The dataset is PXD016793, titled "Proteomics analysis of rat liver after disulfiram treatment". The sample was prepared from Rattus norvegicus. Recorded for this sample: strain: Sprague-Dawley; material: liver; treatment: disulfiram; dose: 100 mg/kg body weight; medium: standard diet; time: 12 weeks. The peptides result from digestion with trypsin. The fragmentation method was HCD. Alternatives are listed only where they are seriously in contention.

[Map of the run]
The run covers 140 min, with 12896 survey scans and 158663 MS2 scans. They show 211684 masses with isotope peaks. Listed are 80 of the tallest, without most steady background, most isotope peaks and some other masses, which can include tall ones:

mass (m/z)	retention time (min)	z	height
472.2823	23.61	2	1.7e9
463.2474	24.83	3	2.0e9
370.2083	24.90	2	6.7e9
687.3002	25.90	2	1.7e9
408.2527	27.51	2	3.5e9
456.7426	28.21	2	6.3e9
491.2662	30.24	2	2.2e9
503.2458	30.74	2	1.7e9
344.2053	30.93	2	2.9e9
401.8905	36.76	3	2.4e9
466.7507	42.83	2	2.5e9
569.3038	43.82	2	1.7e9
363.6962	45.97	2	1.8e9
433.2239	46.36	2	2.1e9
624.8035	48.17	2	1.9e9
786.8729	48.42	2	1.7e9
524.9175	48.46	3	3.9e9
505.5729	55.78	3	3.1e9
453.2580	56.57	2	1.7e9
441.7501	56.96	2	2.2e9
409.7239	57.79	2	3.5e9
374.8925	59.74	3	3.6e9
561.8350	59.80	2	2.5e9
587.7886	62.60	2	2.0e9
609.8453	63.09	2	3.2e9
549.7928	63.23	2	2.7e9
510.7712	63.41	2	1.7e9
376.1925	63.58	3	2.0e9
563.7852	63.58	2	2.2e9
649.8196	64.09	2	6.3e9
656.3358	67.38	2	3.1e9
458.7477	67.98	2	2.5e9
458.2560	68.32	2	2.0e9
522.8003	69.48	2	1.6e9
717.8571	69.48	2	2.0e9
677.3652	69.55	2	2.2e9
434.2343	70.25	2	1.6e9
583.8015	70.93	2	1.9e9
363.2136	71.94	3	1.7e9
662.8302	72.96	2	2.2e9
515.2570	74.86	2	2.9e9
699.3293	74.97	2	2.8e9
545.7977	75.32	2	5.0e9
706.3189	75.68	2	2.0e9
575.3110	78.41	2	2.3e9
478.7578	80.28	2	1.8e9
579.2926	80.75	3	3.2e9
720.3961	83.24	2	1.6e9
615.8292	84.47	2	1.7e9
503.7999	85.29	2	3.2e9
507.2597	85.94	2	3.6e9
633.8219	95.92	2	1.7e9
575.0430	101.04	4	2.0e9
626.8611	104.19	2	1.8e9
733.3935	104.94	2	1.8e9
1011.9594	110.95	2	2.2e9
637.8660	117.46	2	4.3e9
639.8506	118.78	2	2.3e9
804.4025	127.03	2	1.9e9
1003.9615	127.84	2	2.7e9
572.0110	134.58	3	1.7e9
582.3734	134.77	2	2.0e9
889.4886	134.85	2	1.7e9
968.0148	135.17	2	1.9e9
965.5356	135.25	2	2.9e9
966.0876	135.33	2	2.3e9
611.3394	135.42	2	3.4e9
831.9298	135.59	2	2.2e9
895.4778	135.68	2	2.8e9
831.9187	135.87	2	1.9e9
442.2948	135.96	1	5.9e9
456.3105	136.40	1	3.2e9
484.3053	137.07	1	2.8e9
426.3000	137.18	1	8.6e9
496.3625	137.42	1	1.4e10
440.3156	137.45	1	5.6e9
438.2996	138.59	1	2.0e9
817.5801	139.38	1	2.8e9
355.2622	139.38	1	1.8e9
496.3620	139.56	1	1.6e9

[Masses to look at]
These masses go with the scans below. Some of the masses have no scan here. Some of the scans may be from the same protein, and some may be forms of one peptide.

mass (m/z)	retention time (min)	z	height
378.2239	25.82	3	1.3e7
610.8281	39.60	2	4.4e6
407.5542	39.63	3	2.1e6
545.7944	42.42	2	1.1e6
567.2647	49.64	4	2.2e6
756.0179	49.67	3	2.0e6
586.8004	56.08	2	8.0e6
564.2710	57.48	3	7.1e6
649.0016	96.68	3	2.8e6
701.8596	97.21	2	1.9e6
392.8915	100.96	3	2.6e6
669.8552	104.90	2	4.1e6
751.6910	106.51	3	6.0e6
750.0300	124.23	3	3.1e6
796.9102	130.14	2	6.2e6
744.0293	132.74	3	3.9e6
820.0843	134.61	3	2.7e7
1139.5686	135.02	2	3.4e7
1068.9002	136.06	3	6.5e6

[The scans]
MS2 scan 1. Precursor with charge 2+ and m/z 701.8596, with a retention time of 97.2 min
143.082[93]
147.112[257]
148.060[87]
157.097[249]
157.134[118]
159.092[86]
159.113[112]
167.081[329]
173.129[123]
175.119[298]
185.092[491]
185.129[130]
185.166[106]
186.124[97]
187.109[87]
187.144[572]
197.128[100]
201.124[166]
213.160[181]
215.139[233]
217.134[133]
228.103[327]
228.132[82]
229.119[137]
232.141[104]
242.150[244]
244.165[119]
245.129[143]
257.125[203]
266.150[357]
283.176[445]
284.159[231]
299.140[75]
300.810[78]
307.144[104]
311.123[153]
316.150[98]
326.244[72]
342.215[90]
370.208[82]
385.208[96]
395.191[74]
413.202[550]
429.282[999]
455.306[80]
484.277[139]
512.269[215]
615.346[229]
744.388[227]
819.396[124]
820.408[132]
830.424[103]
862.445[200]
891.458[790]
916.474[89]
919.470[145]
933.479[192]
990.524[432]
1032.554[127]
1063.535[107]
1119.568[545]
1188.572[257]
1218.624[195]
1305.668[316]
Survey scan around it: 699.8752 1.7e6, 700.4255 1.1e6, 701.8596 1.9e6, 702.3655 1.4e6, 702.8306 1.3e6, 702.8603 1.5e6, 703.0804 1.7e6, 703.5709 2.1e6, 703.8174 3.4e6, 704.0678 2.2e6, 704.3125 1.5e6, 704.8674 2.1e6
Peptide matches:
1. PSVEVFEGEPGKK 0.90
Explained peaks: y1 at 147.112; a2 at 157.097; int(SV-28) at 159.113; b2-18 at 167.081; b2 at 185.092; int(GK) at 186.124; int(SV) at 187.109; int(VE-28) at 201.124; int(VE) at 229.119; b3-18 at 266.150; int(PGK) at 283.176; b3 at 284.159; int(SVE) at 316.150; a4 at 385.208; b4-18 at 395.191; b4 at 413.202; y4 at 429.282; a5 at 484.277; b5 at 512.269; y6 at 615.346; y7 at 744.388; y8 at 891.458; y9 at 990.524; y10 at 1119.568; y11 at 1218.624; y12 at 1305.668

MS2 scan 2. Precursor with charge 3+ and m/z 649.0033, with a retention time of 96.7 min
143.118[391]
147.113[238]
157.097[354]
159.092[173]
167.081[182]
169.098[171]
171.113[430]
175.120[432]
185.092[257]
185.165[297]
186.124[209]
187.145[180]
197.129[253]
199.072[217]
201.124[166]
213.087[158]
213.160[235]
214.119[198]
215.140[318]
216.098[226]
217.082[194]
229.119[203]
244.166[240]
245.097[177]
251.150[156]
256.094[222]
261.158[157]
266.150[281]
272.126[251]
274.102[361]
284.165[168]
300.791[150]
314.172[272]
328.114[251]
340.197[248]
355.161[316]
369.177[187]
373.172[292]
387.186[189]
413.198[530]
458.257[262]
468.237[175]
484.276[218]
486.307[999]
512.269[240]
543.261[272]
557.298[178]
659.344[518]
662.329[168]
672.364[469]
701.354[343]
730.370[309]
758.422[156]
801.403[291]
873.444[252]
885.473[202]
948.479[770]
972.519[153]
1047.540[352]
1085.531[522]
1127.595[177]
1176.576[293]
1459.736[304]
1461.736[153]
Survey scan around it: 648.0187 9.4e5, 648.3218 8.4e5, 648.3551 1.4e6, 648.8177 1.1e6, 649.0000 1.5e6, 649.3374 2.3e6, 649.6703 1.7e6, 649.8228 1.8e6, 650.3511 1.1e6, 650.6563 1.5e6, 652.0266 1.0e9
Peptide matches:
1. VGDTIPSVEVFEGEPGK[Carbamidomethyl]K 0.70
Explained peaks: y1 at 147.113; b2 at 157.097; int(GDT-18) at 256.094; b3 at 272.126; int(GDT) at 274.102; int(PGK[Carbamidomethyl]) at 340.197; b4-18 at 355.161; b4 at 373.172; int(GDTI) at 387.186; b5-18 at 468.237; y4 at 486.307; int(PSVEV) at 512.269; y6 at 672.364; y13^2+ at 730.370; y7 at 801.403; y8 at 948.479; y9 at 1047.540; y10 at 1176.576; y13 at 1459.736

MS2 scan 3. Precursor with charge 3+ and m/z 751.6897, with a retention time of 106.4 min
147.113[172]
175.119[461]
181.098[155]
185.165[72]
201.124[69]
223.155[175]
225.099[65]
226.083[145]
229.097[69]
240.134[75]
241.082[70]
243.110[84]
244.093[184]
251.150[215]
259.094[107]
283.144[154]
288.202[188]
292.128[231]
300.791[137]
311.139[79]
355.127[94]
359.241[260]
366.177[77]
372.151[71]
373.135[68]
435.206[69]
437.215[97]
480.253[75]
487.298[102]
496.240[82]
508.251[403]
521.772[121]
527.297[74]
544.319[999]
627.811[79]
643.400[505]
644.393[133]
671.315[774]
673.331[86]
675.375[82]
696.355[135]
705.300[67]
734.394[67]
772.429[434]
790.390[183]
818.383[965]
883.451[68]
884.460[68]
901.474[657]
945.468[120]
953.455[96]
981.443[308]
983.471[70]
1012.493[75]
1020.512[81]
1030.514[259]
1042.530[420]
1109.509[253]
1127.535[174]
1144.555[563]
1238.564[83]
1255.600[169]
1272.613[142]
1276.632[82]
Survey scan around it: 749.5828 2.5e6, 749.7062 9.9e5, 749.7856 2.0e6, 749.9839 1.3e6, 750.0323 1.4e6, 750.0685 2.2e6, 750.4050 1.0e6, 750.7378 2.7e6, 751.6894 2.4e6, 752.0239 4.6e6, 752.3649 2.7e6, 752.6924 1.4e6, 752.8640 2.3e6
Peptide matches:
1. HIDAAYFYQNEEEVGQALR 0.99
Explained peaks: y1 at 175.119; a2 at 223.155; int(NE-18) at 226.083; int(EE-18) at 241.082; int(QN) at 243.110; int(NE) at 244.093; b2 at 251.150; int(EE) at 259.094; int(YF-28) at 283.144; y2 at 288.202; int(YQ) at 292.128; int(YF) at 311.139; int(NEE-18) at 355.127; y3 at 359.241; b3 at 366.177; int(QNE) at 372.151; int(NEE) at 373.135; b4 at 437.215; a5 at 480.253; y4 at 487.298; b5 at 508.251; y5-17 at 527.297; y5 at 544.319; y11-18^2+ at 627.811; b6 at 671.315; y7 at 772.429; a7 at 790.390; b7 at 818.383; y8 at 901.474; a8 at 953.455; b8 at 981.443; y9 at 1030.514; b9 at 1109.509; y10-17 at 1127.535; y10 at 1144.555; y11-17 at 1255.600; y11 at 1272.613

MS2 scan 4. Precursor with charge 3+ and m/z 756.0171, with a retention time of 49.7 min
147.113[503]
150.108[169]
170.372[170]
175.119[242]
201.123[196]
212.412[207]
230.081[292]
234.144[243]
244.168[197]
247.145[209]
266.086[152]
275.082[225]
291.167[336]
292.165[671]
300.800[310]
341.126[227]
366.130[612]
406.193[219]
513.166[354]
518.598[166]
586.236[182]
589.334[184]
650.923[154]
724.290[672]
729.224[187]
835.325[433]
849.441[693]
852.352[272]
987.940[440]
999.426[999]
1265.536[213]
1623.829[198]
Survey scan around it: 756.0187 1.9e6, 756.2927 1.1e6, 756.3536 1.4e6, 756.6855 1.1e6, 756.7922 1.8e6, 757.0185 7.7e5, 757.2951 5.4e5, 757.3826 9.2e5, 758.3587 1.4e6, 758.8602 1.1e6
Peptide matches:
1. YKPTC[Carbamidomethyl]NQVEC[Carbamidomethyl]HPYLNQSK 0.90
Explained peaks: y1 at 147.113; y2 at 234.144; b2 at 292.165; y5 at 589.334; y7 at 849.441; y16^2+ at 987.940
Apparently also in the isolation window: SDYM[Oxidation]FQC[Carbamidomethyl]SADGSK (2+, m/z 756.29): y3 at 291.167; b3 at 366.130; y4 at 406.193; b4 at 513.166; y7 at 724.290; y8 at 852.352

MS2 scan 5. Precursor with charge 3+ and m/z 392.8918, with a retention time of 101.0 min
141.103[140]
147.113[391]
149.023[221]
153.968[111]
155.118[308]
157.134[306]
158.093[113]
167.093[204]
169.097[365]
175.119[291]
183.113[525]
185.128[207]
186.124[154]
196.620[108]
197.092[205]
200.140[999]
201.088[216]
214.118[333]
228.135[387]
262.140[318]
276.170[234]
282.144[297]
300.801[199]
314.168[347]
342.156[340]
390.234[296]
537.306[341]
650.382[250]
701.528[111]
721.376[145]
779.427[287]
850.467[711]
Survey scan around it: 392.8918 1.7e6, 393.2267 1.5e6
Peptide matches:
1. VNLAELFKDK 0.99
Explained peaks: y1 at 147.113; a2 at 186.124; b2-17 at 197.092; b2 at 214.118; y2 at 262.140; y3 at 390.234; y4 at 537.306; y5 at 650.382; y6 at 779.427; y7 at 850.467

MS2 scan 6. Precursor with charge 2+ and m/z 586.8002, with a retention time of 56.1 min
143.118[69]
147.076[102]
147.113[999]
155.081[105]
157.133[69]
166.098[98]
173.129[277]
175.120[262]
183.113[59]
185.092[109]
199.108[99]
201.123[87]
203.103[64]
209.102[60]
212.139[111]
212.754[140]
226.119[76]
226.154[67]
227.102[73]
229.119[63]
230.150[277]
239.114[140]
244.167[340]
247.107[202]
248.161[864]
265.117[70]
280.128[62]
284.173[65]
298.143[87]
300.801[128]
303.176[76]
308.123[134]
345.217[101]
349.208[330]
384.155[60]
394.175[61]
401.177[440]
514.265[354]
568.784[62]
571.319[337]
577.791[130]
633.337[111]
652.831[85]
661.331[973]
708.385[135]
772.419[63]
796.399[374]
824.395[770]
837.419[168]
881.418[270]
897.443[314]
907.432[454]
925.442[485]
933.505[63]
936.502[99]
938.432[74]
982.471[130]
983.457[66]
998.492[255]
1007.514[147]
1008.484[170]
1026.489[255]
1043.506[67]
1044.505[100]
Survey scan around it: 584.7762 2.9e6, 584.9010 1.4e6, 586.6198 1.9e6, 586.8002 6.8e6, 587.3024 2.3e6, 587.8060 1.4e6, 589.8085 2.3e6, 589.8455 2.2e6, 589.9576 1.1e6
Peptide matches:
1. REDLFYTTK 0.99
Explained peaks: y1 at 147.113; int(TT-18) at 185.092; int(DL-28) at 201.123; int(TT) at 203.103; int(DL) at 229.119; y2-18 at 230.150; int(YT-18) at 247.107; y2 at 248.161; int(YT) at 265.117; y3 at 349.208; b3-17 at 384.155; b3 at 401.177; b4 at 514.265; precursor-18^2+ at 577.791; a5 at 633.337; b5 at 661.331; y6 at 772.419; a6 at 796.399; b6 at 824.395; a7 at 897.443; b7-18 at 907.432; b7 at 925.442; y8-18 at 998.492; b8-18 at 1008.484; b8 at 1026.489

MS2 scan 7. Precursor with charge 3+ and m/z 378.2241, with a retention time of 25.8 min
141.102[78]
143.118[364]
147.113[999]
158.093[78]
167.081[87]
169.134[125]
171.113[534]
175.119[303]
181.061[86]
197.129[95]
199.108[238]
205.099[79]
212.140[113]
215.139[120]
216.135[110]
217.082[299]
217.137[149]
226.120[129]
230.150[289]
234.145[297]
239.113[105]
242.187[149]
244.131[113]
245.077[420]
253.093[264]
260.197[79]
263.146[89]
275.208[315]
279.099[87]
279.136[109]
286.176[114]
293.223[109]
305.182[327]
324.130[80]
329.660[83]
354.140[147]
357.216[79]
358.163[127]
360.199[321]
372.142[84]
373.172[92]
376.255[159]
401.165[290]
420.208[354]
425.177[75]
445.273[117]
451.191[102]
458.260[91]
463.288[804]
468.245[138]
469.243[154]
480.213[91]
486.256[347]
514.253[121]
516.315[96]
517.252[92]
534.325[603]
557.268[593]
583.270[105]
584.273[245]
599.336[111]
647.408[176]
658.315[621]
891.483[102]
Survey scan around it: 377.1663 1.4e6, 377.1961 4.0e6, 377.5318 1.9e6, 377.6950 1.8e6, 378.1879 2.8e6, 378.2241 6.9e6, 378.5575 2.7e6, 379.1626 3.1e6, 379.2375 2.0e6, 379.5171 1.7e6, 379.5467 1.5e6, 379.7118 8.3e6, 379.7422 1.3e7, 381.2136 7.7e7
Peptide matches:
1. LKDELASTKK 0.99
Explained peaks: y1 at 147.113; b2 at 242.187; y2 at 275.208; b3 at 357.216; int(DEL) at 358.163; int(KDE) at 373.172; y3 at 376.255; y4-18 at 445.273; a4 at 458.260; y4 at 463.288; b4-18 at 468.245; b4 at 486.256; y5-18 at 516.315; y5 at 534.325; b5 at 599.336; y6 at 647.408; y8 at 891.483

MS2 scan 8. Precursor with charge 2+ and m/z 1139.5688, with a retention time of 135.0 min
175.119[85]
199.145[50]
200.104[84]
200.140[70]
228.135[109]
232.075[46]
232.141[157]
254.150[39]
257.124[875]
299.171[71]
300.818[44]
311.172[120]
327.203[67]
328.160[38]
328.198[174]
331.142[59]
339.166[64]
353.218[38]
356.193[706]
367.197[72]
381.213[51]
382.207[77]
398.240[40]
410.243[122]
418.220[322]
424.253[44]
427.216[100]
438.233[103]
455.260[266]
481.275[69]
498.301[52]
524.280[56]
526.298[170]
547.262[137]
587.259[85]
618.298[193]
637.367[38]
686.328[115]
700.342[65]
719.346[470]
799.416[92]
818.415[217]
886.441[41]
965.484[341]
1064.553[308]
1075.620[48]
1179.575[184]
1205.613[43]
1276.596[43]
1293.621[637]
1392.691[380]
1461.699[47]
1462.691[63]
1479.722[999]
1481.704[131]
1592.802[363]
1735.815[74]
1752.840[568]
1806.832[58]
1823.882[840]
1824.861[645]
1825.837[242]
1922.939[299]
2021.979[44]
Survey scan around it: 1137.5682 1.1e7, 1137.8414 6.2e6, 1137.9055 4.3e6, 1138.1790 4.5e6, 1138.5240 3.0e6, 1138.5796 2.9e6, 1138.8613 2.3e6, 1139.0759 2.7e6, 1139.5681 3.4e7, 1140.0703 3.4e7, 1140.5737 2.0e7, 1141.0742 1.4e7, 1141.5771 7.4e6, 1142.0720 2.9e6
Peptide matches:
1. GAQVVAC[Carbamidomethyl]LSVNDVFVTAEWGR 0.99
Explained peaks: y1 at 175.119; int(VV) at 199.145; int(AQ) at 200.104; int(QV-28) at 200.140; int(QV) at 228.135; int(AC[Carbamidomethyl]) at 232.075; y2 at 232.141; b3 at 257.124; int(AQV) at 299.171; int(QVV) at 327.203; a4 at 328.198; int(VAC[Carbamidomethyl]) at 331.142; b4-17 at 339.166; b4 at 356.193; int(AQVV) at 398.240; y3 at 418.220; b5-17 at 438.233; b5 at 455.260; a6 at 498.301; b6 at 526.298; y4 at 547.262; y5 at 618.298; b7 at 686.328; y6 at 719.346; b8 at 799.416; y7 at 818.415; b9 at 886.441; y8 at 965.484; y9 at 1064.553; y10 at 1179.575; y11-17 at 1276.596; y11 at 1293.621; y12 at 1392.691; y13-18 at 1461.699; y13-17 at 1462.691; y13 at 1479.722; y14 at 1592.802; y15-17 at 1735.815; y15 at 1752.840; y16-17 at 1806.832; y16 at 1823.882; y17 at 1922.939

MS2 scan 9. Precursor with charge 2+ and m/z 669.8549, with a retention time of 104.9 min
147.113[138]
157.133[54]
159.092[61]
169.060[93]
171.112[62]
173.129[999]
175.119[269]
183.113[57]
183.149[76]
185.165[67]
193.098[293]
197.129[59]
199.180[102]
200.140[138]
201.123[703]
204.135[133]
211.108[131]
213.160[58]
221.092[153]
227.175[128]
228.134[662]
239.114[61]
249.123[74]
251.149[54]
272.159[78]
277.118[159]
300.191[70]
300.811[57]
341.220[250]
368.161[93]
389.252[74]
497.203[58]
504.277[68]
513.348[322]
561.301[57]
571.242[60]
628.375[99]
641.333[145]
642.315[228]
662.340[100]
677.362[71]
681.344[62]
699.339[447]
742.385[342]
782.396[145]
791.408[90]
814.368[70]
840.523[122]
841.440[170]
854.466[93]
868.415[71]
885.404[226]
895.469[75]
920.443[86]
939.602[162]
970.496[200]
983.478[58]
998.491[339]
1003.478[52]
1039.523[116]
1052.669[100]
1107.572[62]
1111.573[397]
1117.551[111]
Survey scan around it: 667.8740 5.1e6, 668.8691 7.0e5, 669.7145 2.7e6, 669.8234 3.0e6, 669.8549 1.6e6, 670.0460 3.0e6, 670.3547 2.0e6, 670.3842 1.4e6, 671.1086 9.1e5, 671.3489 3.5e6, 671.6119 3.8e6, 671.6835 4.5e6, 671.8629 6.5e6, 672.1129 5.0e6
Peptide matches:
1. VQLLADPTGAFGK, carrying a sodium ion in place of a proton (+21.982 Da) at an undetermined site 0.90
Explained peaks: y1 at 147.113; a2 at 200.140; y2 at 204.135; b2-17 at 211.108; b2 at 228.134; b3 at 341.220; b6 at 662.340; y7 at 677.362; b7-17 at 742.385; y8 at 814.368; y9 at 885.404; b10-18 at 970.496; y10 at 998.491; y11 at 1111.573; b11-18 at 1117.551

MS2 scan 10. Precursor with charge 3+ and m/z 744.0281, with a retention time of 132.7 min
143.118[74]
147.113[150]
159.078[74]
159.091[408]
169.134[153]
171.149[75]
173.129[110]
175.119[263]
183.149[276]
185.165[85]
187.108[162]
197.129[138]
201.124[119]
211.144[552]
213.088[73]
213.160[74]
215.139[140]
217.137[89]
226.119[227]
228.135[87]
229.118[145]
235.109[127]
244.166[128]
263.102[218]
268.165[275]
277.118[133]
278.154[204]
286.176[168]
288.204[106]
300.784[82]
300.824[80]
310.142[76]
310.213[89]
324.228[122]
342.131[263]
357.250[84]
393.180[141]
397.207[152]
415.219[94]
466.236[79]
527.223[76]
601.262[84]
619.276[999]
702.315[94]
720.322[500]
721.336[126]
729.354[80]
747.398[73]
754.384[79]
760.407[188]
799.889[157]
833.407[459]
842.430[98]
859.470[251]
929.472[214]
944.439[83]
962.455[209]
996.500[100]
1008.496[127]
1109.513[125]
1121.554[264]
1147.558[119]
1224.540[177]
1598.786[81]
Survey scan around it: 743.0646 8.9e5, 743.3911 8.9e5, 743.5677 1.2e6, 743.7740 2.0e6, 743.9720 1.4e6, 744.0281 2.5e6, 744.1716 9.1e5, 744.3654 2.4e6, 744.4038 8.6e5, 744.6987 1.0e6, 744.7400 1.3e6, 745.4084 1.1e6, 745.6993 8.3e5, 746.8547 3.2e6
Peptide matches:
1. IKENFQVFDFELTPEDMK 0.99
Explained peaks: y1 at 147.113; y2 at 278.154; y5^2+ at 310.142; int(PED) at 342.131; y3 at 393.180; y5-18 at 601.262; y5 at 619.276; y6-18 at 702.315; y6 at 720.322; b6 at 760.407; y7 at 833.407; b7-17 at 842.430; b7 at 859.470; y8-18 at 944.439; y8 at 962.455; y9 at 1109.513; b9 at 1121.554; y10 at 1224.540

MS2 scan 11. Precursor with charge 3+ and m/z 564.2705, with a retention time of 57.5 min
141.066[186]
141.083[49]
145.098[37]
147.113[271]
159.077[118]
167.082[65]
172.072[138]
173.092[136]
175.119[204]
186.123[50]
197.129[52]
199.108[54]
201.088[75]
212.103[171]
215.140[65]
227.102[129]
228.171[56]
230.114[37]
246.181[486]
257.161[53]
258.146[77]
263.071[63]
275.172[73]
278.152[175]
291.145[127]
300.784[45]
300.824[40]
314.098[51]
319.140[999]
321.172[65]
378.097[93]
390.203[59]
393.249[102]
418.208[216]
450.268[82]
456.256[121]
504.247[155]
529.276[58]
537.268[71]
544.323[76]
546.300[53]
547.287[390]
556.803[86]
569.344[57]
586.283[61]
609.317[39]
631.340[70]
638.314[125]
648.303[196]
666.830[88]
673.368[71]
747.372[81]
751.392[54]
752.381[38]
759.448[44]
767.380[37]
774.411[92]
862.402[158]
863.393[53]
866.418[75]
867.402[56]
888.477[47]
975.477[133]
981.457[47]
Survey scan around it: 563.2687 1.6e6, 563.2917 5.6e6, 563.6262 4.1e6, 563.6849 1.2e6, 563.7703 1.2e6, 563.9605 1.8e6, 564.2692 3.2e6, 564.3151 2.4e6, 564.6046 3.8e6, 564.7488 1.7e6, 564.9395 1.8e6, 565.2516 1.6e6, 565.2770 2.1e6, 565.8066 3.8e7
Peptide matches:
1. GTAEDGGKLDVGSPEMK 0.99
Explained peaks: b2-18 at 141.066; y1 at 147.113; b2 at 159.077; b3-18 at 212.103; b3 at 230.114; y2 at 278.152; y4 at 504.247; y12^2+ at 609.317; y6 at 648.303; y13^2+ at 666.830; y7 at 747.372; y8 at 862.402; y9 at 975.477
Apparently also in the isolation window: M[Oxidation]DDLTFDQK (2+, m/z 564.75): b2 at 263.071; y2 at 275.172; b3 at 378.097; y4 at 537.268; y5 at 638.314; y8 at 981.457

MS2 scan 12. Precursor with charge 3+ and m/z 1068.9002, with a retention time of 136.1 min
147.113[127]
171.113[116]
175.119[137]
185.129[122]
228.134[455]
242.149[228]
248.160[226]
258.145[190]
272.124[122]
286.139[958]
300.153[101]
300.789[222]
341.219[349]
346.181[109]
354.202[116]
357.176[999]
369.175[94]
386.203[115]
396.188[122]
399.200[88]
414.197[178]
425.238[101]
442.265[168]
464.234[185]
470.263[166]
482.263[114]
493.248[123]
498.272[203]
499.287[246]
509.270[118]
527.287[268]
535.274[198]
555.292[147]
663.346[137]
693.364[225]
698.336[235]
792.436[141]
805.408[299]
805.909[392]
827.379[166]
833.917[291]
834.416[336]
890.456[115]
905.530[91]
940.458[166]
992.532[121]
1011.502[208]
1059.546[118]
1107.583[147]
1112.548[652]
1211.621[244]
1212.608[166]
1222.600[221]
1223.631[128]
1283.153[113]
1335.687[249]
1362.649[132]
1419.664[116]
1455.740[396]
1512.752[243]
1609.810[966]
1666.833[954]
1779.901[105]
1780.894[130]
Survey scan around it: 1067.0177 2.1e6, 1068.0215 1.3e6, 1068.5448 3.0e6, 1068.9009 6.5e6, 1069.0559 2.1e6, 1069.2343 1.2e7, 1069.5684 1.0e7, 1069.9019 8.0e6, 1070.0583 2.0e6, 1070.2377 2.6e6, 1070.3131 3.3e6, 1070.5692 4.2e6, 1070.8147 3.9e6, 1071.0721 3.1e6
Peptide matches:
1. VQLLADPTGAFGKETDLLLDDSLVSLFGNR 0.90
Explained peaks: y1 at 175.119; b2 at 228.134; b3 at 341.219; y3 at 346.181; y4 at 493.248; y6 at 693.364; y7 at 792.436; y8 at 905.530; y10 at 1107.583; y11 at 1222.600; y24^2+ at 1283.153; y12 at 1335.687

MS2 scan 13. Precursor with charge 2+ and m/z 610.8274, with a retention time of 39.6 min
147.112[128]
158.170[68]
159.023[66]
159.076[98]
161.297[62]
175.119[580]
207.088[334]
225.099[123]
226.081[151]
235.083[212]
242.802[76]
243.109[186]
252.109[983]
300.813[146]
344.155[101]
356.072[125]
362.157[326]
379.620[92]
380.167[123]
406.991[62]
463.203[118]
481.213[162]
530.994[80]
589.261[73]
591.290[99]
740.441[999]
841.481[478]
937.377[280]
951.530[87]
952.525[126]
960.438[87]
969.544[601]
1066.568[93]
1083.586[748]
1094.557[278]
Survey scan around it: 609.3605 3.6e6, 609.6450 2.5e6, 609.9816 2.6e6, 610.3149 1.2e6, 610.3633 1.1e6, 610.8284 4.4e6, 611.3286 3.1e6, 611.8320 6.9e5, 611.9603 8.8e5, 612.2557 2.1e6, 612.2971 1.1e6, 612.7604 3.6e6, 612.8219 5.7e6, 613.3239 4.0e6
Peptide matches:
1. HNQTPGQVALR 0.99
Explained peaks: y1 at 175.119; b2-17 at 235.083; int(NQ) at 243.109; b2 at 252.109; int(NQT) at 344.155; b3-18 at 362.157; b3 at 380.167; b4-18 at 463.203; b4 at 481.213; y7 at 740.441; y8 at 841.481; y9-18 at 951.530; y9-17 at 952.525; y9 at 969.544; y10-17 at 1066.568; y10 at 1083.586

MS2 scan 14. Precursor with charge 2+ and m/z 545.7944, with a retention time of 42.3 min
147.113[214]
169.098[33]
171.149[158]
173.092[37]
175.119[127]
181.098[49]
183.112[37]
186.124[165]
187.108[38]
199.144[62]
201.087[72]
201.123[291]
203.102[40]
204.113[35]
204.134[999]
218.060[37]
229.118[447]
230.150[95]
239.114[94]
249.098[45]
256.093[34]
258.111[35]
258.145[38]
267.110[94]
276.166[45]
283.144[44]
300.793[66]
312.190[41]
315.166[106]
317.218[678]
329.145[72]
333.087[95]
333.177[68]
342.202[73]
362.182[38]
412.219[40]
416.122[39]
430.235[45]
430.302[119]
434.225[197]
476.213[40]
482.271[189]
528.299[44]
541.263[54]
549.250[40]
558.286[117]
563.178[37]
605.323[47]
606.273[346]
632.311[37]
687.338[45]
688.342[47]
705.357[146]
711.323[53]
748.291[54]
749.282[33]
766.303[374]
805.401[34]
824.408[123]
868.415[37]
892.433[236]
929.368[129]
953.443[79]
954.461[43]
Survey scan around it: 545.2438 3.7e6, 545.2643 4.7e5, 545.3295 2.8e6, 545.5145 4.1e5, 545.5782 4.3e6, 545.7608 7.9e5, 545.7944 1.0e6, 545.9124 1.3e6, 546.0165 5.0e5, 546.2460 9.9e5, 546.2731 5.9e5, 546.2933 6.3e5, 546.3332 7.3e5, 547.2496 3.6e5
Peptide matches:
1. VVSAEVTETR 0.70
2. LSINIDGETK as its M+1 isotope 0.10
Explained peaks under the best match: a2 at 171.149; y1 at 175.119; b2 at 199.144; y2 at 276.166; y5 at 605.323; y7 at 805.401; y8 at 892.433

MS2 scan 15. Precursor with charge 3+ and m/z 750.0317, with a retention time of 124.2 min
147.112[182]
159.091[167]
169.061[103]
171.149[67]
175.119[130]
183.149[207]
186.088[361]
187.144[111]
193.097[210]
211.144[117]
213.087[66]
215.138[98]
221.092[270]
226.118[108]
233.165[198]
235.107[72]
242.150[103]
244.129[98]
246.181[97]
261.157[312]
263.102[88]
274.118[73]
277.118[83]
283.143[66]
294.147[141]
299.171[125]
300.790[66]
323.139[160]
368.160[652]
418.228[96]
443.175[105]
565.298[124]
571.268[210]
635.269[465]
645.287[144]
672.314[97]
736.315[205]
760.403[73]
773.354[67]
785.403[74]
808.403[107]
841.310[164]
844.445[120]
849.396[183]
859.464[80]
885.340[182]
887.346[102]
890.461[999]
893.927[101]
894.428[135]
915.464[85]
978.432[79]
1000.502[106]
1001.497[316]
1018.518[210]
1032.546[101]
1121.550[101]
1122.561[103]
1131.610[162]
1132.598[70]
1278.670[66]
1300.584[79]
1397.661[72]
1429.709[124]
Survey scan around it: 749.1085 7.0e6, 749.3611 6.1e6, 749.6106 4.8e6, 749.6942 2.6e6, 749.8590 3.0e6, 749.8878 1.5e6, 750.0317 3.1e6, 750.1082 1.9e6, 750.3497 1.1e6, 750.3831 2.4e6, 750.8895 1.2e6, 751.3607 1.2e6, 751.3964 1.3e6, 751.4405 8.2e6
Peptide matches:
1. IKENFQVFDFELTPEDM[Oxidation]K as its M+2 isotope 0.99
Explained peaks: y1 at 147.112; y2-17 at 277.118; y2 at 294.147; y5-64 at 571.268; y5 at 635.269; y6-64 at 672.314; y6 at 736.315; b6 at 760.403; y7-64 at 785.403; y7 at 849.396; b7 at 859.464; y8 at 978.432; b9 at 1121.550; b9 isotope at 1122.561; b11 at 1397.661

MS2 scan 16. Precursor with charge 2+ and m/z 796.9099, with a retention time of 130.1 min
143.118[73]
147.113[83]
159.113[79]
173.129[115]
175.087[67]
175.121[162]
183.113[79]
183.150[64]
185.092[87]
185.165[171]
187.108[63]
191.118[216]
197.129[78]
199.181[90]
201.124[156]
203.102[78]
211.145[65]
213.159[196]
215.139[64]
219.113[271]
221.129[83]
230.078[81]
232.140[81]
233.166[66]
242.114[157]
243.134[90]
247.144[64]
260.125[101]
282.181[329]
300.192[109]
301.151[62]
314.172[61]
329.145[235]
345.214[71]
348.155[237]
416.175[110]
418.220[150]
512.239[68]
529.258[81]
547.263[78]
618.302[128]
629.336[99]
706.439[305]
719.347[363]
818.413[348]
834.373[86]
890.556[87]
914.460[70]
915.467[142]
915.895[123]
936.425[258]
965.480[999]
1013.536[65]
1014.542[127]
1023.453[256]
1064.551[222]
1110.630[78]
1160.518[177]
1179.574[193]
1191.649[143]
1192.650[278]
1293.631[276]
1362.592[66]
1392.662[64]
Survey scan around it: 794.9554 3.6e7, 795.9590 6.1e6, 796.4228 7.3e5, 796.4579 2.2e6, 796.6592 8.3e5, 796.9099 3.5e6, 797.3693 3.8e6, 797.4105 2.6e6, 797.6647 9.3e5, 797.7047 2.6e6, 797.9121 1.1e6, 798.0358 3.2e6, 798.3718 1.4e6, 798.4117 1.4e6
Relative to scan 8, the neutral mass is about 685.32 Da lighter. Recurring here: that scan's y4, y5, y6, y7, y8, y9, y10 and y11. Moved by the same mass: that scan's b9 to 201.124 (b2 here).
Peptide matches:
1. LSVNDVFVTAEWGR 0.99
Explained peaks: int(SV-28) at 159.113; a2 at 173.129; y1 at 175.121; b2-18 at 183.113; int(SV) at 187.108; b2 at 201.124; int(ND) at 230.078; y2 at 232.140; int(VF) at 247.144; b3-18 at 282.181; b3 at 300.192; int(SVN) at 301.151; int(VND) at 329.145; int(SVND) at 416.175; y3 at 418.220; b5-17 at 512.239; b5 at 529.258; y4 at 547.263; y5 at 618.302; y6 at 719.347; y7 at 818.413; y8 at 965.480; y9 at 1064.551; y10 at 1179.574; y11 at 1293.631

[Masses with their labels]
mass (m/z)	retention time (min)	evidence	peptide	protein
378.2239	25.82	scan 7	LKDELASTKK	Bcap31
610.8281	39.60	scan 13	HNQTPGQVALR	Akr1c15
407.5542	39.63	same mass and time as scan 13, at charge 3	HNQTPGQVALR	Akr1c15
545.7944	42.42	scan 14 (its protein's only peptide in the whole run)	VVSAEVTETR (uncertain)	Sde2, if the peptide is right (rests on one peptide)
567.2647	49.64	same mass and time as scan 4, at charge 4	YKPTC[Carbamidomethyl]NQVEC[Carbamidomethyl]HPYLNQSK	Akr1c15
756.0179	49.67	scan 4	YKPTC[Carbamidomethyl]NQVEC[Carbamidomethyl]HPYLNQSK	Akr1c15
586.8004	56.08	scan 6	REDLFYTTK	Akr1c15
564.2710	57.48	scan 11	GTAEDGGKLDVGSPEMK	Bcap31
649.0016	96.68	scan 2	VGDTIPSVEVFEGEPGK[Carbamidomethyl]K (uncertain)	Prdx5, if the peptide is right
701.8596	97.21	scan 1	PSVEVFEGEPGKK	Prdx5
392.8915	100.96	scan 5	VNLAELFKDK	Prdx5
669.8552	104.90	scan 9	VQLLADPTGAFGK + a sodium ion in place of a proton (+21.982 Da) (site open)	Prdx5
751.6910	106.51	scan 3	HIDAAYFYQNEEEVGQALR	Akr1c15
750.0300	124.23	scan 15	IKENFQVFDFELTPEDM[Oxidation]K as its M+2 isotope	Akr1c15
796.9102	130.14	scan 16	LSVNDVFVTAEWGR	a variant or close relative of Prdx5
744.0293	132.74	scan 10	IKENFQVFDFELTPEDMK	Akr1c15
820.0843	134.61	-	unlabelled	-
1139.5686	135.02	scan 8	GAQVVAC[Carbamidomethyl]LSVNDVFVTAEWGR	a variant or close relative of Prdx5
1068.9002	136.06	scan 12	VQLLADPTGAFGKETDLLLDDSLVSLFGNR	Prdx5

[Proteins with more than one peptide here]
- Scans 1, 5, 8, 9, 12 and 16: 6 peptides of Peroxiredoxin-5, mitochondrial (Prdx5, Q9R063) or of its close relatives. Scan 2 may belong here too.
- Scans 3, 4, 6, 10, 13 and 15: 5 peptides of Aldo-keto reductase family 1 member C15 (Akr1c15, D3ZF77). These scans cover residues 49-67, 77-85, 185-202, 249-259 and 278-295 of its 324 residues.
- Scans 7 and 11: 2 peptides of B-cell receptor-associated protein (Bcap31, A0A0G2JXK2). These scans cover residues 194-210 and 224-233 of its 279 residues.